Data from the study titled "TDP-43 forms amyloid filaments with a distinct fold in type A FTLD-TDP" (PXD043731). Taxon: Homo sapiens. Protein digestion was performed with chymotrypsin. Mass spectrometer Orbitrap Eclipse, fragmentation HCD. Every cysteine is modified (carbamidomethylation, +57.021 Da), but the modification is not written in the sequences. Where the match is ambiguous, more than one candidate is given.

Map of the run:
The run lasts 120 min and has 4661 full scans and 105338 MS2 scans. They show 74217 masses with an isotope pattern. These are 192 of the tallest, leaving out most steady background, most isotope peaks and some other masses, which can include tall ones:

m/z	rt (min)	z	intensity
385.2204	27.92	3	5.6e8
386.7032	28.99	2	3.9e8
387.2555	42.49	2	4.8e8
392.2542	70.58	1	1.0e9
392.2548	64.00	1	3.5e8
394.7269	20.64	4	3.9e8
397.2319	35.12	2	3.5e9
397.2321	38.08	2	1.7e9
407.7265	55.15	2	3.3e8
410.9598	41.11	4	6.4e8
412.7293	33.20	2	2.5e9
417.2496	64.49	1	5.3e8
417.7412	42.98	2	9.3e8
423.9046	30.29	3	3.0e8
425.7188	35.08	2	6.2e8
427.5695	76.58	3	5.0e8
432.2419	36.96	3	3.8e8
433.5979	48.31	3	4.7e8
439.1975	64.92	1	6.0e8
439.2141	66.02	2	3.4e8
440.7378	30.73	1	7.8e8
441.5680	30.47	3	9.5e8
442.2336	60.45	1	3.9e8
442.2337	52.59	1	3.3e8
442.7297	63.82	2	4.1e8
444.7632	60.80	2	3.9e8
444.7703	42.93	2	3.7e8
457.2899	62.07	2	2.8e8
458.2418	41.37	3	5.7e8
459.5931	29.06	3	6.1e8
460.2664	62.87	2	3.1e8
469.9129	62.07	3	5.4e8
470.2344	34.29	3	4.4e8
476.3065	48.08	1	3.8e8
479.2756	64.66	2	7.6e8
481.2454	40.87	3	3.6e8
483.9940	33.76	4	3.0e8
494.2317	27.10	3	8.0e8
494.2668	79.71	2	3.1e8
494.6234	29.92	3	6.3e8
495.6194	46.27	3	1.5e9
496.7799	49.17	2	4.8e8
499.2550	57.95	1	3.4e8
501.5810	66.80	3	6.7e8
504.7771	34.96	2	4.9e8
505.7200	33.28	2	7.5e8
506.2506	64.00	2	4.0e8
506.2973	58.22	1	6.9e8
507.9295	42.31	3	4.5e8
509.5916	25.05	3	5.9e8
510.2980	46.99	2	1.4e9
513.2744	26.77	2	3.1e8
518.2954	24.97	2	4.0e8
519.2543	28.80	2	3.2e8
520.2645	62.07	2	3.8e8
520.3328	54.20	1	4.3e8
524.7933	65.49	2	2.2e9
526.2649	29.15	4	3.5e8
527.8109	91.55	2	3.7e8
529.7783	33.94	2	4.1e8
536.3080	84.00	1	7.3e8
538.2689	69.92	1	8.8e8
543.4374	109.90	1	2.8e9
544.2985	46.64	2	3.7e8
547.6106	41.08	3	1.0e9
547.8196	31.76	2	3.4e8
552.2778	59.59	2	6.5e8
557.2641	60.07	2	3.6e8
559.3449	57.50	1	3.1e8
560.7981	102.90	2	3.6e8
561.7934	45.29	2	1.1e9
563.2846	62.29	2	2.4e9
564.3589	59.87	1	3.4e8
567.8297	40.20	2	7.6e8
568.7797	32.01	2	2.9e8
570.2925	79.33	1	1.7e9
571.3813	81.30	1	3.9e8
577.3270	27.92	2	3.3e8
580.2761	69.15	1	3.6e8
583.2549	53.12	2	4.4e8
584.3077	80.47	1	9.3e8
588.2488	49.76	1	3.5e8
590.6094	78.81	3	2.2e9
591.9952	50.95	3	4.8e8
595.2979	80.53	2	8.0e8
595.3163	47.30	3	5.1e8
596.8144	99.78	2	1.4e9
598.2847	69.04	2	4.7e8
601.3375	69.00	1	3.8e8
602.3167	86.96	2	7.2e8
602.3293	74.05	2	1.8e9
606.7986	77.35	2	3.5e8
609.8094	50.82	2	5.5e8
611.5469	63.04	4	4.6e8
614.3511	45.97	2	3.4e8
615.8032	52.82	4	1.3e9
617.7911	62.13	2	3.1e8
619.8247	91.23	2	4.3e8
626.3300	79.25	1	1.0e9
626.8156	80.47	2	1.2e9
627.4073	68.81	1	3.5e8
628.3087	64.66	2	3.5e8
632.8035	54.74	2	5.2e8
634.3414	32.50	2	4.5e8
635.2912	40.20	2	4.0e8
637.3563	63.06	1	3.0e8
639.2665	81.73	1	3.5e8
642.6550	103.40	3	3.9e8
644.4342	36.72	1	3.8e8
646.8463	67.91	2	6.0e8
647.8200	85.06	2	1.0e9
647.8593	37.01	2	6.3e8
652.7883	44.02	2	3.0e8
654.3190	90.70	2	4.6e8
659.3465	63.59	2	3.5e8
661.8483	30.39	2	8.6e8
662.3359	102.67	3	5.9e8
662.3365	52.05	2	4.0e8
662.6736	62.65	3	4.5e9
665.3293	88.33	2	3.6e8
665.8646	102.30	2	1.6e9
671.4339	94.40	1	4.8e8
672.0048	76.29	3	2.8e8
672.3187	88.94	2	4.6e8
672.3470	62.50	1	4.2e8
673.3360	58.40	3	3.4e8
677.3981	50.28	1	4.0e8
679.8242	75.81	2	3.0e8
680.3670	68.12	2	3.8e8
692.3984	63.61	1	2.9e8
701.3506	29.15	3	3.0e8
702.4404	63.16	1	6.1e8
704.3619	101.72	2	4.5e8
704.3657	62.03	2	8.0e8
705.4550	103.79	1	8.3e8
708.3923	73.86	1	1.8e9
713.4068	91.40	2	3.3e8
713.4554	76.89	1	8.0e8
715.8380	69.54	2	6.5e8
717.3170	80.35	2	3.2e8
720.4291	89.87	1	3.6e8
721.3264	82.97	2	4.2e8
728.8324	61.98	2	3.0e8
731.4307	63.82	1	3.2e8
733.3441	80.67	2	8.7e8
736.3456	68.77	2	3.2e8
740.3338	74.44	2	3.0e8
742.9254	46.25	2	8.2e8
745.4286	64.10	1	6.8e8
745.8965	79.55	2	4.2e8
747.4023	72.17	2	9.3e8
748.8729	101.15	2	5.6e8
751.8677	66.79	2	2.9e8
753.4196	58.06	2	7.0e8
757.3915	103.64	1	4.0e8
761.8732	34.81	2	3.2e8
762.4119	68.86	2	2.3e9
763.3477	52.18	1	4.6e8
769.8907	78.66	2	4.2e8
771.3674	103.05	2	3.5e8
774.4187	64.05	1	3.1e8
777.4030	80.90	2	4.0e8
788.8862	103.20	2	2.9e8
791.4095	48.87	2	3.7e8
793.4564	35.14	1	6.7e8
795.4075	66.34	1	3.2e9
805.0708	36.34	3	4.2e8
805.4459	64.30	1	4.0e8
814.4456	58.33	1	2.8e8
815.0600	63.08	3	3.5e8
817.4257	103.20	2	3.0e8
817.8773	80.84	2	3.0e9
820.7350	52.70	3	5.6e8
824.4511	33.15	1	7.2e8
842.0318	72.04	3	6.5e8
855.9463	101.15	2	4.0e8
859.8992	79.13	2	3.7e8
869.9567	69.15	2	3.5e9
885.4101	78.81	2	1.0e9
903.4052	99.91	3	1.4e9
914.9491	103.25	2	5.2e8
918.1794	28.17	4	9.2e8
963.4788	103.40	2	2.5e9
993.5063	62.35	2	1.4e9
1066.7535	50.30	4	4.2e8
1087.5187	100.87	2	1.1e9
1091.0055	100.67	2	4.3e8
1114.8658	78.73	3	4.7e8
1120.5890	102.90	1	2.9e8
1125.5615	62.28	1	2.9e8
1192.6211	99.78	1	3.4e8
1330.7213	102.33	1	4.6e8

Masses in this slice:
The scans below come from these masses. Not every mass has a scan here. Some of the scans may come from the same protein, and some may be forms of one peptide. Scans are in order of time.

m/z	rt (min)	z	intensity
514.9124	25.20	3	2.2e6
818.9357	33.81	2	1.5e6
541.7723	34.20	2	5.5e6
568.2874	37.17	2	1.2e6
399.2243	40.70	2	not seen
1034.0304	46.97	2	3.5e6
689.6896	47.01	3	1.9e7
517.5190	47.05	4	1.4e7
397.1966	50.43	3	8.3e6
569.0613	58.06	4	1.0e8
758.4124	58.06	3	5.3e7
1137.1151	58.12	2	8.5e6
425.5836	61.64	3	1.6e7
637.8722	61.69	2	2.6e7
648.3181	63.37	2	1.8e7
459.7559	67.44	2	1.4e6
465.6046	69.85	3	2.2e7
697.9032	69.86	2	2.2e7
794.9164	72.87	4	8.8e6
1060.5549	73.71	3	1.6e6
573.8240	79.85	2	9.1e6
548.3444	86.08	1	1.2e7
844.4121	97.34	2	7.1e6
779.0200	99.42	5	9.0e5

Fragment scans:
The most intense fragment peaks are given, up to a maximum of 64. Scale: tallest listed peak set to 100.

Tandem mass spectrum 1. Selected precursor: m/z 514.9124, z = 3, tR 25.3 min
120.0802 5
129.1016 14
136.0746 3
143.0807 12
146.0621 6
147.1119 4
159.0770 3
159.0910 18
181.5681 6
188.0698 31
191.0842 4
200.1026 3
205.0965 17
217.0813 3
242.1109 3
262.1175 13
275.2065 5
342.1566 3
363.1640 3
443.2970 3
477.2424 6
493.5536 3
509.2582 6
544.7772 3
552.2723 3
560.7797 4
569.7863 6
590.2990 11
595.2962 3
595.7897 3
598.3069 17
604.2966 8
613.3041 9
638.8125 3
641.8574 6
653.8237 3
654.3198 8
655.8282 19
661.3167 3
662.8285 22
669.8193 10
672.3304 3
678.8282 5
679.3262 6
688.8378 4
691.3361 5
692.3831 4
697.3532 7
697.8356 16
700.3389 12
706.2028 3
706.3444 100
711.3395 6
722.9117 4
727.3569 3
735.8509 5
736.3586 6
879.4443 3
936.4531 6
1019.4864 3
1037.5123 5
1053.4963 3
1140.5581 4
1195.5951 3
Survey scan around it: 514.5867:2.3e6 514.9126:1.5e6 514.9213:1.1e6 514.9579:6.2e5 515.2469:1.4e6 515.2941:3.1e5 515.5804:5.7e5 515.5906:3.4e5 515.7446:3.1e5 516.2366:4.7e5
Suggested sequence: MSELENRRGQHW - almost certain
Labelled peaks:
159.0910 imm. W
191.0842 a2
205.0965 y1
217.0813 int SE
342.1566 y2
477.2424 y7++
598.3069 y9++
653.8237 y10-H2O++
654.3198 y10-NH3++
662.8285 y10++
669.8193 b11++
697.8356 y11-NH3++
706.3444 y11++
936.4531 y7-NH3

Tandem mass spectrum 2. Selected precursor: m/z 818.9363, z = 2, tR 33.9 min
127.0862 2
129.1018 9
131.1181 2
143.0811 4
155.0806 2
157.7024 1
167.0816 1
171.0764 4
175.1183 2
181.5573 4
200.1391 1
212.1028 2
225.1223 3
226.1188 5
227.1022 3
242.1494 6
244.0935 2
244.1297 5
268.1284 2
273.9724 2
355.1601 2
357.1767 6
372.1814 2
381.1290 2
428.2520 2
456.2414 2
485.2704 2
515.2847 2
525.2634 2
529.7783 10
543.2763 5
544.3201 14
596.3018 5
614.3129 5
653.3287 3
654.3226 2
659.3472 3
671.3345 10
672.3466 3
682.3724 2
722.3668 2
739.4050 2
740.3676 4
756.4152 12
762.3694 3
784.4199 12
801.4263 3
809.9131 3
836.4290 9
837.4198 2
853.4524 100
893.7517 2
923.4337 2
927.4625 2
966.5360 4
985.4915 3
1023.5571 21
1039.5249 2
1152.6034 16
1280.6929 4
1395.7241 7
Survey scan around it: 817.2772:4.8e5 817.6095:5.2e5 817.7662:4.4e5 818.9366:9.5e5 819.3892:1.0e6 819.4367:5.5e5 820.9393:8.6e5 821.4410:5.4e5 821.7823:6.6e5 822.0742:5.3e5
Suggested sequence: IQDKEGIPPDQQRL - almost certain
Labelled peaks:
225.1223 b2-NH3
242.1494 b2
244.0935 int QD
244.1297 int DK
357.1767 b3
428.2520 int KEGI
485.2704 b4
544.3201 y4
596.3018 b5-H2O
614.3129 b5
653.3287 b6-H2O
659.3472 y5
671.3345 b6
784.4199 b7
836.4290 y7-NH3
853.4524 y7
966.5360 y8
1023.5571 y9
1152.6034 y10
1280.6929 y11
1395.7241 y12

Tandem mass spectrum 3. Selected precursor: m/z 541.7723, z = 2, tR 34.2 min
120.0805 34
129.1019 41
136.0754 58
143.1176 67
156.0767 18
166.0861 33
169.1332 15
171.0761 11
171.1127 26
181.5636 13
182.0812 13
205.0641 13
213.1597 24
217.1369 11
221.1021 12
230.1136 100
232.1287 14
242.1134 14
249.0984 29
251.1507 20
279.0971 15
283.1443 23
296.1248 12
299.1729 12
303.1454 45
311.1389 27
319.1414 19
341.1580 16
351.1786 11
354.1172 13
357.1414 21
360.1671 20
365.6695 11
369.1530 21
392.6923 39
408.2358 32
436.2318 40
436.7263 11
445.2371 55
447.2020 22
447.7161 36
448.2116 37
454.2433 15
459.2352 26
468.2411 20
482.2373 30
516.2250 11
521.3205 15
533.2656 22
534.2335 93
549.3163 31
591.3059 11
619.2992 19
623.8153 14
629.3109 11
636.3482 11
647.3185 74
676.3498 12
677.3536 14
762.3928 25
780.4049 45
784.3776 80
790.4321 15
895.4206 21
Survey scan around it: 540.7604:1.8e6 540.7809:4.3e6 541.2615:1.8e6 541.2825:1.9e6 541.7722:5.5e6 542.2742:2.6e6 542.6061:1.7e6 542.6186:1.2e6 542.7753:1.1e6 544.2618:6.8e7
Suggested sequence: GLQHLSSGHF - almost certain
Labelled peaks:
120.0805 imm. F
143.1176 a2
166.0861 y1
171.1127 b2
251.1507 int HL
299.1729 b3
303.1454 y2
360.1671 y3
369.1530 int SSGH
392.6923 y7++
408.2358 a4
436.2318 b4
447.2020 y4
447.7161 y8-H2O++
448.2116 y8-NH3++
459.2352 b9++
516.2250 y5-H2O
521.3205 a5
533.2656 parent-NH3++
534.2335 y5
549.3163 b5
629.3109 y6-H2O
636.3482 b6
647.3185 y6
762.3928 b8-H2O
780.4049 b8
784.3776 y7

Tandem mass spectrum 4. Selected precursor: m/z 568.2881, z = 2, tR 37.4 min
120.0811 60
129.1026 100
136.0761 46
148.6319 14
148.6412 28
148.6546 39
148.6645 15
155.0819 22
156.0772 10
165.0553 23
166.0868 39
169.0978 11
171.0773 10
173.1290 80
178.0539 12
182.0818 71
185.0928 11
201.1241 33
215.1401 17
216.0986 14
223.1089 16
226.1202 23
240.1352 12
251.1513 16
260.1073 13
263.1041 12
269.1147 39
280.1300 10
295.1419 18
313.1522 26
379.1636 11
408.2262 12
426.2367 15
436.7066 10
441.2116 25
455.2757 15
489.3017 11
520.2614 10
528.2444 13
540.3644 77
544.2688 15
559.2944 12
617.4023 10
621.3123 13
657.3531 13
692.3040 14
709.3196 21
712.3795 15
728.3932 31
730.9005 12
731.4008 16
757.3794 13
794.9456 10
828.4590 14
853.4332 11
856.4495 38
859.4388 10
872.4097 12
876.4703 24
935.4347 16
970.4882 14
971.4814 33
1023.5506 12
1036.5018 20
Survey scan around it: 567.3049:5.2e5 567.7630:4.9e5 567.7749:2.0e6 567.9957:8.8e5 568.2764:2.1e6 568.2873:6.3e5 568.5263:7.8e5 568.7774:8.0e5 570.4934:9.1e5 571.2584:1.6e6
Suggested sequence: VCQRIAQNF - almost certain
Labelled peaks:
120.0811 imm. F
166.0868 y1
260.1073 b2
263.1041 y2-NH3
280.1300 y2
544.2688 b4
657.3531 b5
728.3932 b6
828.4590 a7
856.4495 b7
859.4388 y7-NH3
876.4703 y7
970.4882 b8
1036.5018 y8

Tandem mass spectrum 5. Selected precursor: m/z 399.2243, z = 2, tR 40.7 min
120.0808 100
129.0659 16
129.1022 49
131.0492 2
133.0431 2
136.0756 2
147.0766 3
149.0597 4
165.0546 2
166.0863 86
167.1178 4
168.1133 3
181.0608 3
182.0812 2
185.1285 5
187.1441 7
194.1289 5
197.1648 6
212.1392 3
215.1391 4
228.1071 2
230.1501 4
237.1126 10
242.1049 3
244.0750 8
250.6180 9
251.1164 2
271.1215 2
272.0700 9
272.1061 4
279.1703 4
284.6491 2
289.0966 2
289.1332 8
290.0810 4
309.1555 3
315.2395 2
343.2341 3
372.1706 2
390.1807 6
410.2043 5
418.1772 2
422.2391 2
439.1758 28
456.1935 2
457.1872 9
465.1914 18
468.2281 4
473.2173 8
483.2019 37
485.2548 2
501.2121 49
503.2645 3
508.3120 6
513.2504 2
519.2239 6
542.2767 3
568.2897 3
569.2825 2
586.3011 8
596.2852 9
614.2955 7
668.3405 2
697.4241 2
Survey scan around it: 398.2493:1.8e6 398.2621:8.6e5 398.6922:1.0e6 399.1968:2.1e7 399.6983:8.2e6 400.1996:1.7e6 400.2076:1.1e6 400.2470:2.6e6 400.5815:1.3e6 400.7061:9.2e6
Suggested sequence: KTITTAY - less likely
Labelled peaks:
136.0756 imm. Y
182.0812 y1
212.1392 b2-H2O
230.1501 b2
315.2395 a3
343.2341 b3
568.2897 y5

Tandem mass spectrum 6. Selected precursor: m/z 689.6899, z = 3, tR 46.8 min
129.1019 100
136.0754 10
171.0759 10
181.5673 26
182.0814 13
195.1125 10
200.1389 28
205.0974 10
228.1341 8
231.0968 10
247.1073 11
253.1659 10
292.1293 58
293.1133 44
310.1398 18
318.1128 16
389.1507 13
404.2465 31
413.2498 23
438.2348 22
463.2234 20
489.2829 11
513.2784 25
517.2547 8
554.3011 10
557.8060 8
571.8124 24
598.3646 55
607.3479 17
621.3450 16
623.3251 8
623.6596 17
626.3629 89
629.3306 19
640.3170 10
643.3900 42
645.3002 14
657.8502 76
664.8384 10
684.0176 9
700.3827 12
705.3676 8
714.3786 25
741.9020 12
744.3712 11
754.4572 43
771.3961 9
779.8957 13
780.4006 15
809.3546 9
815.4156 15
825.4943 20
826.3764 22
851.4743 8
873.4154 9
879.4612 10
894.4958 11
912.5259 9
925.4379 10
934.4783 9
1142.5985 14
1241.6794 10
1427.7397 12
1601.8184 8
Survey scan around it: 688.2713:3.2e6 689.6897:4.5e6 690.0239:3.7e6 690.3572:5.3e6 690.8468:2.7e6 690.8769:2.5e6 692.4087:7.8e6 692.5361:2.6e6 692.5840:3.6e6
Suggested sequence: LRENIKASTEVGEMAKQY - almost certain
Labelled peaks:
136.0754 imm. Y
182.0814 y1
200.1389 int KA
228.1341 int NI
231.0968 int TE
253.1659 b2-NH3
292.1293 y2-H2O
293.1133 y2-NH3
310.1398 y2
318.1128 int GEM
389.1507 int GEMA
404.2465 b7-H2O++
413.2498 b7++
438.2348 y3
463.2234 y8++
513.2784 b4
571.8124 b10++
598.3646 a5
621.3450 b11++
626.3629 b5
640.3170 y5
684.0176 parent-NH3+++
705.3676 b13-H2O++
714.3786 b13++
754.4572 b6
779.8957 b14++
780.4006 b14++ M+1
809.3546 y7-NH3
815.4156 b15++
825.4943 b7
826.3764 y7
879.4612 b16++
912.5259 b8
925.4379 y8
1241.6794 b11
1427.7397 b13

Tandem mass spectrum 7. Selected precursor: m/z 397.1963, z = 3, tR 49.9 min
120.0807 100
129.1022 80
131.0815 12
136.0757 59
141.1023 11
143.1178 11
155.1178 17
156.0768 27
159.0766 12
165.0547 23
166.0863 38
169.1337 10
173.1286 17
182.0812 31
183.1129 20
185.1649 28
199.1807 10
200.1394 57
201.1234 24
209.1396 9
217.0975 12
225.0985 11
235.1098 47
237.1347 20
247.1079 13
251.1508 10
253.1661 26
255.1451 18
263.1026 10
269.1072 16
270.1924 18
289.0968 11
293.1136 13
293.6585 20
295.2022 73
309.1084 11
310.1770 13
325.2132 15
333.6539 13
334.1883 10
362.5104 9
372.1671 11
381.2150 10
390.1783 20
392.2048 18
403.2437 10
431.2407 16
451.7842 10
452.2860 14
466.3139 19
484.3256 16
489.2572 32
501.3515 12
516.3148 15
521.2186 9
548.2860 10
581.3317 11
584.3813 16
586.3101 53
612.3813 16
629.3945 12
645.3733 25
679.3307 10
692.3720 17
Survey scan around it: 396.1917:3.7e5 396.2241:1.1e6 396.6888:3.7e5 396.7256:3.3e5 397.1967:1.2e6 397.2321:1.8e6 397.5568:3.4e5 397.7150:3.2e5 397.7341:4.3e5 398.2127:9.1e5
Suggested sequence: NLDFNPPHVH - almost certain
Labelled peaks:
120.0807 imm. F
156.0768 y1
200.1394 a2
237.1347 y2-H2O
255.1451 y2
293.6585 y5++
334.1883 int PHV
392.2048 y3
431.2407 int PPHV
489.2572 y4
586.3101 y5

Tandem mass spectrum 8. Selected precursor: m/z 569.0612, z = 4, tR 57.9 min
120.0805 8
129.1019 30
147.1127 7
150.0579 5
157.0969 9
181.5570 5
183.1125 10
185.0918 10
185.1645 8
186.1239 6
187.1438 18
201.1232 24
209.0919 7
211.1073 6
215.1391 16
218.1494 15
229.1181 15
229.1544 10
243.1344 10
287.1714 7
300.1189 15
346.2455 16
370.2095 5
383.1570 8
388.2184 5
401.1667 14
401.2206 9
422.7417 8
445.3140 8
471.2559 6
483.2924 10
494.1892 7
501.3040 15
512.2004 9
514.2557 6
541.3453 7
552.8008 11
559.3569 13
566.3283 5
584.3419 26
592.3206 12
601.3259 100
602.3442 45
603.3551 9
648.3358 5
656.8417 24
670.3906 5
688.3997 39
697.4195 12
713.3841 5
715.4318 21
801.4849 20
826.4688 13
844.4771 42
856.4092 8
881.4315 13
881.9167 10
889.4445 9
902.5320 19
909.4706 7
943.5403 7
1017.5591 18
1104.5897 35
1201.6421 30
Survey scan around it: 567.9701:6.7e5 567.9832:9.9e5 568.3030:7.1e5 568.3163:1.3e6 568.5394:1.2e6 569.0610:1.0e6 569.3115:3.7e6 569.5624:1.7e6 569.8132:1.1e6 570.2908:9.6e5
Suggested sequence: TGKTITLEVEPSDTIENVKAK - almost certain
Labelled peaks:
129.1019 y1-H2O
147.1127 y1
157.0969 int PS-CO
185.0918 int PS
186.1239 int GK
187.1438 int TI-CO
201.1232 y2-NH3
211.1073 int EV-H2O
215.1391 int TI
218.1494 y2
229.1181 int EV
243.1344 int LE
287.1714 b3
300.1189 int PSD
346.2455 y3
370.2095 b4-H2O
388.2184 b4
401.1667 int PSDT
401.2206 y11+++
422.7417 b8++
445.3140 y4
471.2559 int ENVK
483.2924 b5-H2O
501.3040 b5
552.8008 y10++
559.3569 y5
584.3419 b6-H2O
592.3206 y11-H2O++
601.3259 y11++
656.8417 y12-H2O++
670.3906 y6-H2O
688.3997 y6
697.4195 b7-H2O
715.4318 b7
801.4849 y7
826.4688 b8-H2O
844.4771 b8
902.5320 y8
943.5403 b9
1017.5591 y9
1104.5897 y10
1201.6421 y11

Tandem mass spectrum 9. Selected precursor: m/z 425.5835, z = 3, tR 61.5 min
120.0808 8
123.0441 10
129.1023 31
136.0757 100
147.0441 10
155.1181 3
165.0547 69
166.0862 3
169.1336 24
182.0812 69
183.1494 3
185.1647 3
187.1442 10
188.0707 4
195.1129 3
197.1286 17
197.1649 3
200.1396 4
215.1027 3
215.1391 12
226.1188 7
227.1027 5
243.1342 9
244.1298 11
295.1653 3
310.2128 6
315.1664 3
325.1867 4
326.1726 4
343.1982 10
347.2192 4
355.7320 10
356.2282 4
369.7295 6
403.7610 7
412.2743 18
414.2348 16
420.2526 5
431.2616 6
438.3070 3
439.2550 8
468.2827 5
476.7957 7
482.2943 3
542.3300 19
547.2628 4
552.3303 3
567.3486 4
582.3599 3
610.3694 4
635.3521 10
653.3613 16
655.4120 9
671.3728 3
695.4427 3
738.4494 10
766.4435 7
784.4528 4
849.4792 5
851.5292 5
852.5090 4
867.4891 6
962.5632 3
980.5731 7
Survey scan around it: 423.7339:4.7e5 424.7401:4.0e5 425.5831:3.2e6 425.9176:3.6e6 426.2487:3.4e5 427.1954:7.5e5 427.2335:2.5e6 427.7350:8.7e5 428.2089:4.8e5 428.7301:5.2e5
Suggested sequence: KDVAKPVIELY - almost certain
Labelled peaks:
136.0757 imm. Y
169.1336 int PV-CO
182.0812 y1
197.1286 int PV
200.1396 int AK
215.1027 int DV
215.1391 int IE-CO
226.1188 b2-H2O
227.1027 b2-NH3
243.1342 int IE
244.1298 b2
295.1653 y2
310.2128 int PVI
325.1867 b3-H2O
326.1726 b3-NH3
343.1982 b3
369.7295 b7++
414.2348 b4
431.2616 y7++
438.3070 int KPVI
439.2550 int PVIE
542.3300 b5
738.4494 b7
851.5292 b8
962.5632 b9-H2O
980.5731 b9

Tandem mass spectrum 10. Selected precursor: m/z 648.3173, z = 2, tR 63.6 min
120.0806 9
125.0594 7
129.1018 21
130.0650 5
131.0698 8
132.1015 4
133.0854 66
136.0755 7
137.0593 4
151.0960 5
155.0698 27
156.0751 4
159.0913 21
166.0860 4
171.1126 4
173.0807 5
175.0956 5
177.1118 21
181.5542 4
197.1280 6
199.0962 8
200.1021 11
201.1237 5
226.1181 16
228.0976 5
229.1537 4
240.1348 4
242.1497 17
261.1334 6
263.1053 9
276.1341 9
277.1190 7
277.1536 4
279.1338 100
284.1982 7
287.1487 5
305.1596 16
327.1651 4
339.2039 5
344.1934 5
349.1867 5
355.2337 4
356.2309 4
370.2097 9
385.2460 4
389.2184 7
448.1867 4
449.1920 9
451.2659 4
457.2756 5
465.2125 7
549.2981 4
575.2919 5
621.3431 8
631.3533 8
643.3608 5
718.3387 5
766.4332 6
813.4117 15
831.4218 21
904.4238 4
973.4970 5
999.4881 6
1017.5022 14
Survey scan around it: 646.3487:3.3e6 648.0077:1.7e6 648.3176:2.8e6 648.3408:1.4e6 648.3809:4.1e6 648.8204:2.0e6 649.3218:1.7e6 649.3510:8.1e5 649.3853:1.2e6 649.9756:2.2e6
Suggested sequence: SGTETNKIWPY - highly likely
Labelled peaks:
136.0755 imm. Y
159.0913 imm. W
228.0976 b3-H2O
279.1338 y2
344.1934 int TNK
356.2309 int NKI
457.2756 int TNKI
465.2125 y3
718.3387 b7
813.4117 b8-H2O
831.4218 b8
999.4881 b9-H2O
1017.5022 b9

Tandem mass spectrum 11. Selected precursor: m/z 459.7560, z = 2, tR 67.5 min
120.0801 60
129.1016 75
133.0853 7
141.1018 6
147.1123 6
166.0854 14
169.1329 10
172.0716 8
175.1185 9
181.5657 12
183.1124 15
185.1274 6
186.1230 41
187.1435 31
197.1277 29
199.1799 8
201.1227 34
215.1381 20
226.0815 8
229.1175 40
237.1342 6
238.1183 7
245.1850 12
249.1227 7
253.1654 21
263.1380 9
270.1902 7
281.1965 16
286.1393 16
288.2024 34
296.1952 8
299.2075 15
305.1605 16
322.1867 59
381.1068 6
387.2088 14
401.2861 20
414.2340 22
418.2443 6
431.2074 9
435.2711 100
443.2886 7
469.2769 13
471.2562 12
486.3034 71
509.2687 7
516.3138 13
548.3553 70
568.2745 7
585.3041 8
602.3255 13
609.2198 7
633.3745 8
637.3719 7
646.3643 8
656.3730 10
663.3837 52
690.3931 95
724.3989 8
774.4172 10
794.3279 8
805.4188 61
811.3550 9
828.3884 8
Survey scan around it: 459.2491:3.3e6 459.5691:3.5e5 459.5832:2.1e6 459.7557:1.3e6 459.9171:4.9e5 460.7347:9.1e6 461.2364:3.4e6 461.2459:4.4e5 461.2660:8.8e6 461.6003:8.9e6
Suggested sequence: LDGFPRTL - highly likely
Labelled peaks:
120.0801 imm. F
201.1227 a2
215.1381 y2-H2O
229.1175 b2
286.1393 b3
469.2769 y4-NH3
486.3034 y4
633.3745 y5
690.3931 y6
805.4188 y7

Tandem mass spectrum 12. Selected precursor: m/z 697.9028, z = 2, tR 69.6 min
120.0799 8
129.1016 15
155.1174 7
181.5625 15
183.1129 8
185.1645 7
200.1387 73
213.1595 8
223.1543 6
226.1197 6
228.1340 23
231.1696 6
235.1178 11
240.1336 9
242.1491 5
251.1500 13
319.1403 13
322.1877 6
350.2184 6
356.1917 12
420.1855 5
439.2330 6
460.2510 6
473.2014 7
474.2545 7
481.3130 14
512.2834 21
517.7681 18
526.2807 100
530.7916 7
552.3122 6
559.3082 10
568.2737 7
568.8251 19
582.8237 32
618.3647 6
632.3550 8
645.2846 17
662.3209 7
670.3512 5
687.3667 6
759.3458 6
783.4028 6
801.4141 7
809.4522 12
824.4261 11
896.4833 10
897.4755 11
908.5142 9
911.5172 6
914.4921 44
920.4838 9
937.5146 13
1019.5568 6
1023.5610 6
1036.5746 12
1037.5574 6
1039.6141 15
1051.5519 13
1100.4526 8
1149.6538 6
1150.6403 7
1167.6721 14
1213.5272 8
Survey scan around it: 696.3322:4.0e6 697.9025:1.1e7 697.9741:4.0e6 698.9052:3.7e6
Suggested sequence: NIQKESTLHLVL - almost certain
Labelled peaks:
200.1387 a2
213.1595 y2-H2O
223.1543 int LH-CO
228.1340 b2
231.1696 y2
242.1491 int IQ
251.1500 int LH
350.2184 int HLV
356.1917 b3
439.2330 int STLH
481.3130 y4
517.7681 b9-NH3++
526.2807 b9++
582.8237 b10++
632.3550 b11++
783.4028 b7-H2O
801.4141 b7
896.4833 b8-H2O
911.5172 y8
914.4921 b8
1023.5610 a9
1039.6141 y9
1051.5519 b9
1149.6538 y10-H2O
1150.6403 y10-NH3
1167.6721 y10

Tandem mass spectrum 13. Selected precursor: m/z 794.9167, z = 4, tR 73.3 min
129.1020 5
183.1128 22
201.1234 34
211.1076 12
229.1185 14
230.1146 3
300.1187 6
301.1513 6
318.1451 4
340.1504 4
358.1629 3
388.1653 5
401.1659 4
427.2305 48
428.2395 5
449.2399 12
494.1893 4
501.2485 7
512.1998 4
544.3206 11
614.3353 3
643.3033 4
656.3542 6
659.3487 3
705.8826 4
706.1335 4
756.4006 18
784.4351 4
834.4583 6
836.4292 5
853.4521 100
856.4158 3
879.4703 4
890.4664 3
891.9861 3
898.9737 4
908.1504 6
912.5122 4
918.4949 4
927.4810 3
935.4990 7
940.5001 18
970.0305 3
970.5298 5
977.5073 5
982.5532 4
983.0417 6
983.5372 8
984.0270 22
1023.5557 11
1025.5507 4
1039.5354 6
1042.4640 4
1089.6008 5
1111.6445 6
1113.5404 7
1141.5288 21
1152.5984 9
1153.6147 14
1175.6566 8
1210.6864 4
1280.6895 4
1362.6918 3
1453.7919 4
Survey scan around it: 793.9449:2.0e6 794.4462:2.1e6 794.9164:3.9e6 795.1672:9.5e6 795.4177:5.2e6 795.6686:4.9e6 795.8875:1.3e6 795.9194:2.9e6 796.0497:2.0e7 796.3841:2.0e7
Against scan 2, this peptide measures about 1539.78 Da heavier. The peaks in common include that scan's y4, y5, y7, y9, y10 and y11.
Suggested sequence: EVEPSDTIENVKAKIQDKEGIPPDQQRL - highly likely
Labelled peaks:
201.1234 a2
211.1076 b2-H2O
229.1185 b2
300.1187 int PSD
340.1504 b3-H2O
358.1629 b3
401.1659 int PSDT
427.2305 y7++
544.3206 y4
659.3487 y5
756.4006 y6
836.4292 y7-NH3
853.4521 y7
908.1504 y24+++
918.4949 y16++
940.5001 y25+++
982.5532 y17++
1023.5557 y9
1152.5984 y10
1153.6147 y20++
1280.6895 y11

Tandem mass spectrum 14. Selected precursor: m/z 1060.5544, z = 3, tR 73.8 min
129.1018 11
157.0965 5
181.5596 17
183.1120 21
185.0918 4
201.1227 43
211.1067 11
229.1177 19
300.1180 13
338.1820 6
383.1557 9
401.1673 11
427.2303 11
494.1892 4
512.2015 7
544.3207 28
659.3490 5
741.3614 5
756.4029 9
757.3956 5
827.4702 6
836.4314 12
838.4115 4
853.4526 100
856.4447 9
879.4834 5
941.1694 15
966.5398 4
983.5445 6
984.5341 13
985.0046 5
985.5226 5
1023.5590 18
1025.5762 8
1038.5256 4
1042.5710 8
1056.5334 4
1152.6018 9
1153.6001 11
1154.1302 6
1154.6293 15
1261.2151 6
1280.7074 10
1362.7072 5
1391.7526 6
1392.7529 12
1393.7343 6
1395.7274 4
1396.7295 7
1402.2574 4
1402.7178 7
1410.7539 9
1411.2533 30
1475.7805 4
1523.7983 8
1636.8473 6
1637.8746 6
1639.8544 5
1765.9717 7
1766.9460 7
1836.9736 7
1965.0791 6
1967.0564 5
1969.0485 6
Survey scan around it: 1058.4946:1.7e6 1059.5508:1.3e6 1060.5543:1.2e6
Suggested sequence: EVEPSDTIENVKAKIQ(deam)DKEGIPPDQQRL picked at isotope +2 - about even; EVEPSDTIENVKAKIQDKEGIPPDQQRL picked at isotope +3 - less likely; EVEPSDTIEN(deam)VKAKIQDKEGIPPDQQRL picked at isotope +2 - less likely
Labelled peaks under the best match:
157.0965 int PS-CO
185.0918 int PS
201.1227 a2
211.1067 b2-H2O
229.1177 b2
300.1180 int PSD
401.1673 int PSDT
427.2303 y7++
544.3207 y4
659.3490 y5
756.4029 y6
836.4314 y7-NH3
853.4526 y7
966.5398 y8
1023.5590 y9
1152.6018 y10
1153.6001 y10 M+1
1154.1302 y20++
1154.6293 y20++ M+1
1280.7074 y11
1395.7274 y12
1396.7295 y12 M+1
1410.7539 y25++
1411.2533 y25++ M+1
1523.7983 b27++
1636.8473 b15-NH3
1637.8746 y14
1765.9717 y15
1836.9736 y16
1965.0791 y17

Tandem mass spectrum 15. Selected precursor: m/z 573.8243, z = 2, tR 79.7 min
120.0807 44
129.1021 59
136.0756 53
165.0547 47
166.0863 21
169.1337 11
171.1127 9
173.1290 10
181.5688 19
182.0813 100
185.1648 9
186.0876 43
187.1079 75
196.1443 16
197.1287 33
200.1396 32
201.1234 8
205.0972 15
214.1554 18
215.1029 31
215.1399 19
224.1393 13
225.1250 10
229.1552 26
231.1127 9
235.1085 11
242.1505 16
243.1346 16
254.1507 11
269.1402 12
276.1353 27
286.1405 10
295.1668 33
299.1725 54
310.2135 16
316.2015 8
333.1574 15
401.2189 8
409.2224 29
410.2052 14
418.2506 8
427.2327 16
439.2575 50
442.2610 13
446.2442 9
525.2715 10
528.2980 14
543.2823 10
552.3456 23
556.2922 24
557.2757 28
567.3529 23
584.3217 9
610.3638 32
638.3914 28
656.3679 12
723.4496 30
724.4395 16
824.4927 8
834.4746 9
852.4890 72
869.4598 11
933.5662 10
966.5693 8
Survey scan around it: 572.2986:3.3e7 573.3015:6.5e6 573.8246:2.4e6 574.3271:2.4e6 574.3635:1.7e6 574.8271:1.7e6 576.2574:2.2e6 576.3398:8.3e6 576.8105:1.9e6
Compared with scan 9, the neutral mass is about 128.09 Da lighter. Shared peaks include that scan's y1 and y2. Moved by the same mass: scan 9's b3 to 215.1029 (b2 here), b4 to 286.1405 (b3 here), b7 to 610.3638 (b6 here), b8 to 723.4496 (b7 here), b9 to 852.4890 (b8 here).
Suggested sequence: DVAKPVIELY - almost certain
Labelled peaks:
136.0756 imm. Y
182.0813 y1
187.1079 a2
215.1029 b2
286.1405 b3
295.1668 y2
310.2135 int PVI
439.2575 int PVIE
552.3456 int PVIEL
610.3638 b6
723.4496 b7
824.4927 a8
834.4746 b8-H2O
852.4890 b8

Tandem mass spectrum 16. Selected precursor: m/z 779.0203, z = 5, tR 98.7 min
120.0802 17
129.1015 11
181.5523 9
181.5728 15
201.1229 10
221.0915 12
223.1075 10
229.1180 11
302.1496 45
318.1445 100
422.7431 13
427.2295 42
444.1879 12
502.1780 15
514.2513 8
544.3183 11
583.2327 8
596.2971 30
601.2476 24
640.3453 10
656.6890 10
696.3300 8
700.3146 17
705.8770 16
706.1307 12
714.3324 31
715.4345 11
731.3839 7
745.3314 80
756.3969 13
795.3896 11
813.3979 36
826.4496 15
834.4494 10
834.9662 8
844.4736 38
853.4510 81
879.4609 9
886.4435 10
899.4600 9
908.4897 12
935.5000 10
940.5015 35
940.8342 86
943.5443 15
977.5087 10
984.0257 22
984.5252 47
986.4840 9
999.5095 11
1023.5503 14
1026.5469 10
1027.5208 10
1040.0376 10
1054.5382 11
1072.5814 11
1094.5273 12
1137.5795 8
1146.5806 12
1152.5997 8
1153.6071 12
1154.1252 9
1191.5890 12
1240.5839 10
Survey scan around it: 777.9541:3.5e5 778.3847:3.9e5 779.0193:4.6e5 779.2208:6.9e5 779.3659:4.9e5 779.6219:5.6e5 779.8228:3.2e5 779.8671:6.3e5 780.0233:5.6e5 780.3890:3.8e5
Against scan 13, this peptide measures about 714.43 Da heavier. Recurring here: scan 13's y4, y6, y7, y7++, y9, y10 and y25+++. Moved by the same mass: that scan's b2 to 943.5443 (b9 here), b3 to 1072.5814 (b10 here).
Suggested sequence: TGKTITLEVEPSDTIENVKAKIQDKEGIPPDQQRL - highly likely
Labelled peaks:
422.7431 b8++
427.2295 y7++
514.2513 int PSDTI
544.3183 y4
715.4345 b7
756.3969 y6
844.4736 b8
853.4510 y7
940.5015 y25+++
940.8342 y25+++ M+1
943.5443 b9
1023.5503 y9
1072.5814 b10
1152.5997 y10

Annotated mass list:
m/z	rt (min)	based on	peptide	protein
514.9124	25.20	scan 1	MSELENRRGQHW	AK4
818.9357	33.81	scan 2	IQDKEGIPPDQQRL	RPS27A (or a close relative)
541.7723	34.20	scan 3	GLQHLSSGHF	AK4
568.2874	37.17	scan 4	VCQRIAQNF	AK4
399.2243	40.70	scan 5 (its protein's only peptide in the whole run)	KTITTAY (only a guess)	RAB13, if the peptide is right (rests on one peptide)
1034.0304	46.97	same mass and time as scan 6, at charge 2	LRENIKASTEVGEMAKQY	AK4
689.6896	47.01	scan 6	LRENIKASTEVGEMAKQY	AK4
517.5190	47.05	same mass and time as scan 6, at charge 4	LRENIKASTEVGEMAKQY	AK4
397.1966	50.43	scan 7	NLDFNPPHVH	AK4
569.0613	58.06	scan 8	TGKTITLEVEPSDTIENVKAK	RPS27A (or a close relative)
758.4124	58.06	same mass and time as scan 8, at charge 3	TGKTITLEVEPSDTIENVKAK	RPS27A (or a close relative)
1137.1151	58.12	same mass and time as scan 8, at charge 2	TGKTITLEVEPSDTIENVKAK	RPS27A (or a close relative)
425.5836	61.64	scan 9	KDVAKPVIELY	AK4
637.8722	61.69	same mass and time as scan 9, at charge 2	KDVAKPVIELY	AK4
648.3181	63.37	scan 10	SGTETNKIWPY	AK4 (or a close relative)
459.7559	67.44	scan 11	LDGFPRTL	AK4 (or a close relative)
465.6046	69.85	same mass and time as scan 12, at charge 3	NIQKESTLHLVL	RPS27A (or a close relative)
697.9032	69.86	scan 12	NIQKESTLHLVL	RPS27A (or a close relative)
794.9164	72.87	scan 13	EVEPSDTIENVKAKIQDKEGIPPDQQRL	RPS27A (or a close relative)
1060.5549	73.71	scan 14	EVEPSDTIENVKAKIQ(deam)DKEGIPPDQQRL picked at isotope +2 (uncertain)	RPS27A (or a close relative)
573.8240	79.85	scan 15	DVAKPVIELY	AK4
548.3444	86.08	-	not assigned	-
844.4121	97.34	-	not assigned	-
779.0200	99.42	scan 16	TGKTITLEVEPSDTIENVKAKIQDKEGIPPDQQRL	RPS27A (or a close relative)

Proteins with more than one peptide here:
- Scans 1, 3, 4, 6, 7, 9, 10, 11 and 15: 9 peptides of Adenylate kinase 4, mitochondrial (AK4, P27144). These scans cover residues 21-57, 74-85, 87-94, 137-146, 175-185 and 195-205 of its 223 residues. 2 of the peptides could also come from a close relative.
- Scans 2, 8, 12, 13, 14 and 16: 5 peptides of Ubiquitin-ribosomal protein eS31 fusion protein (RPS27A, P62979). These scans cover residues 9-43 and 60-71 of its 156 residues. Each could also come from a close relative.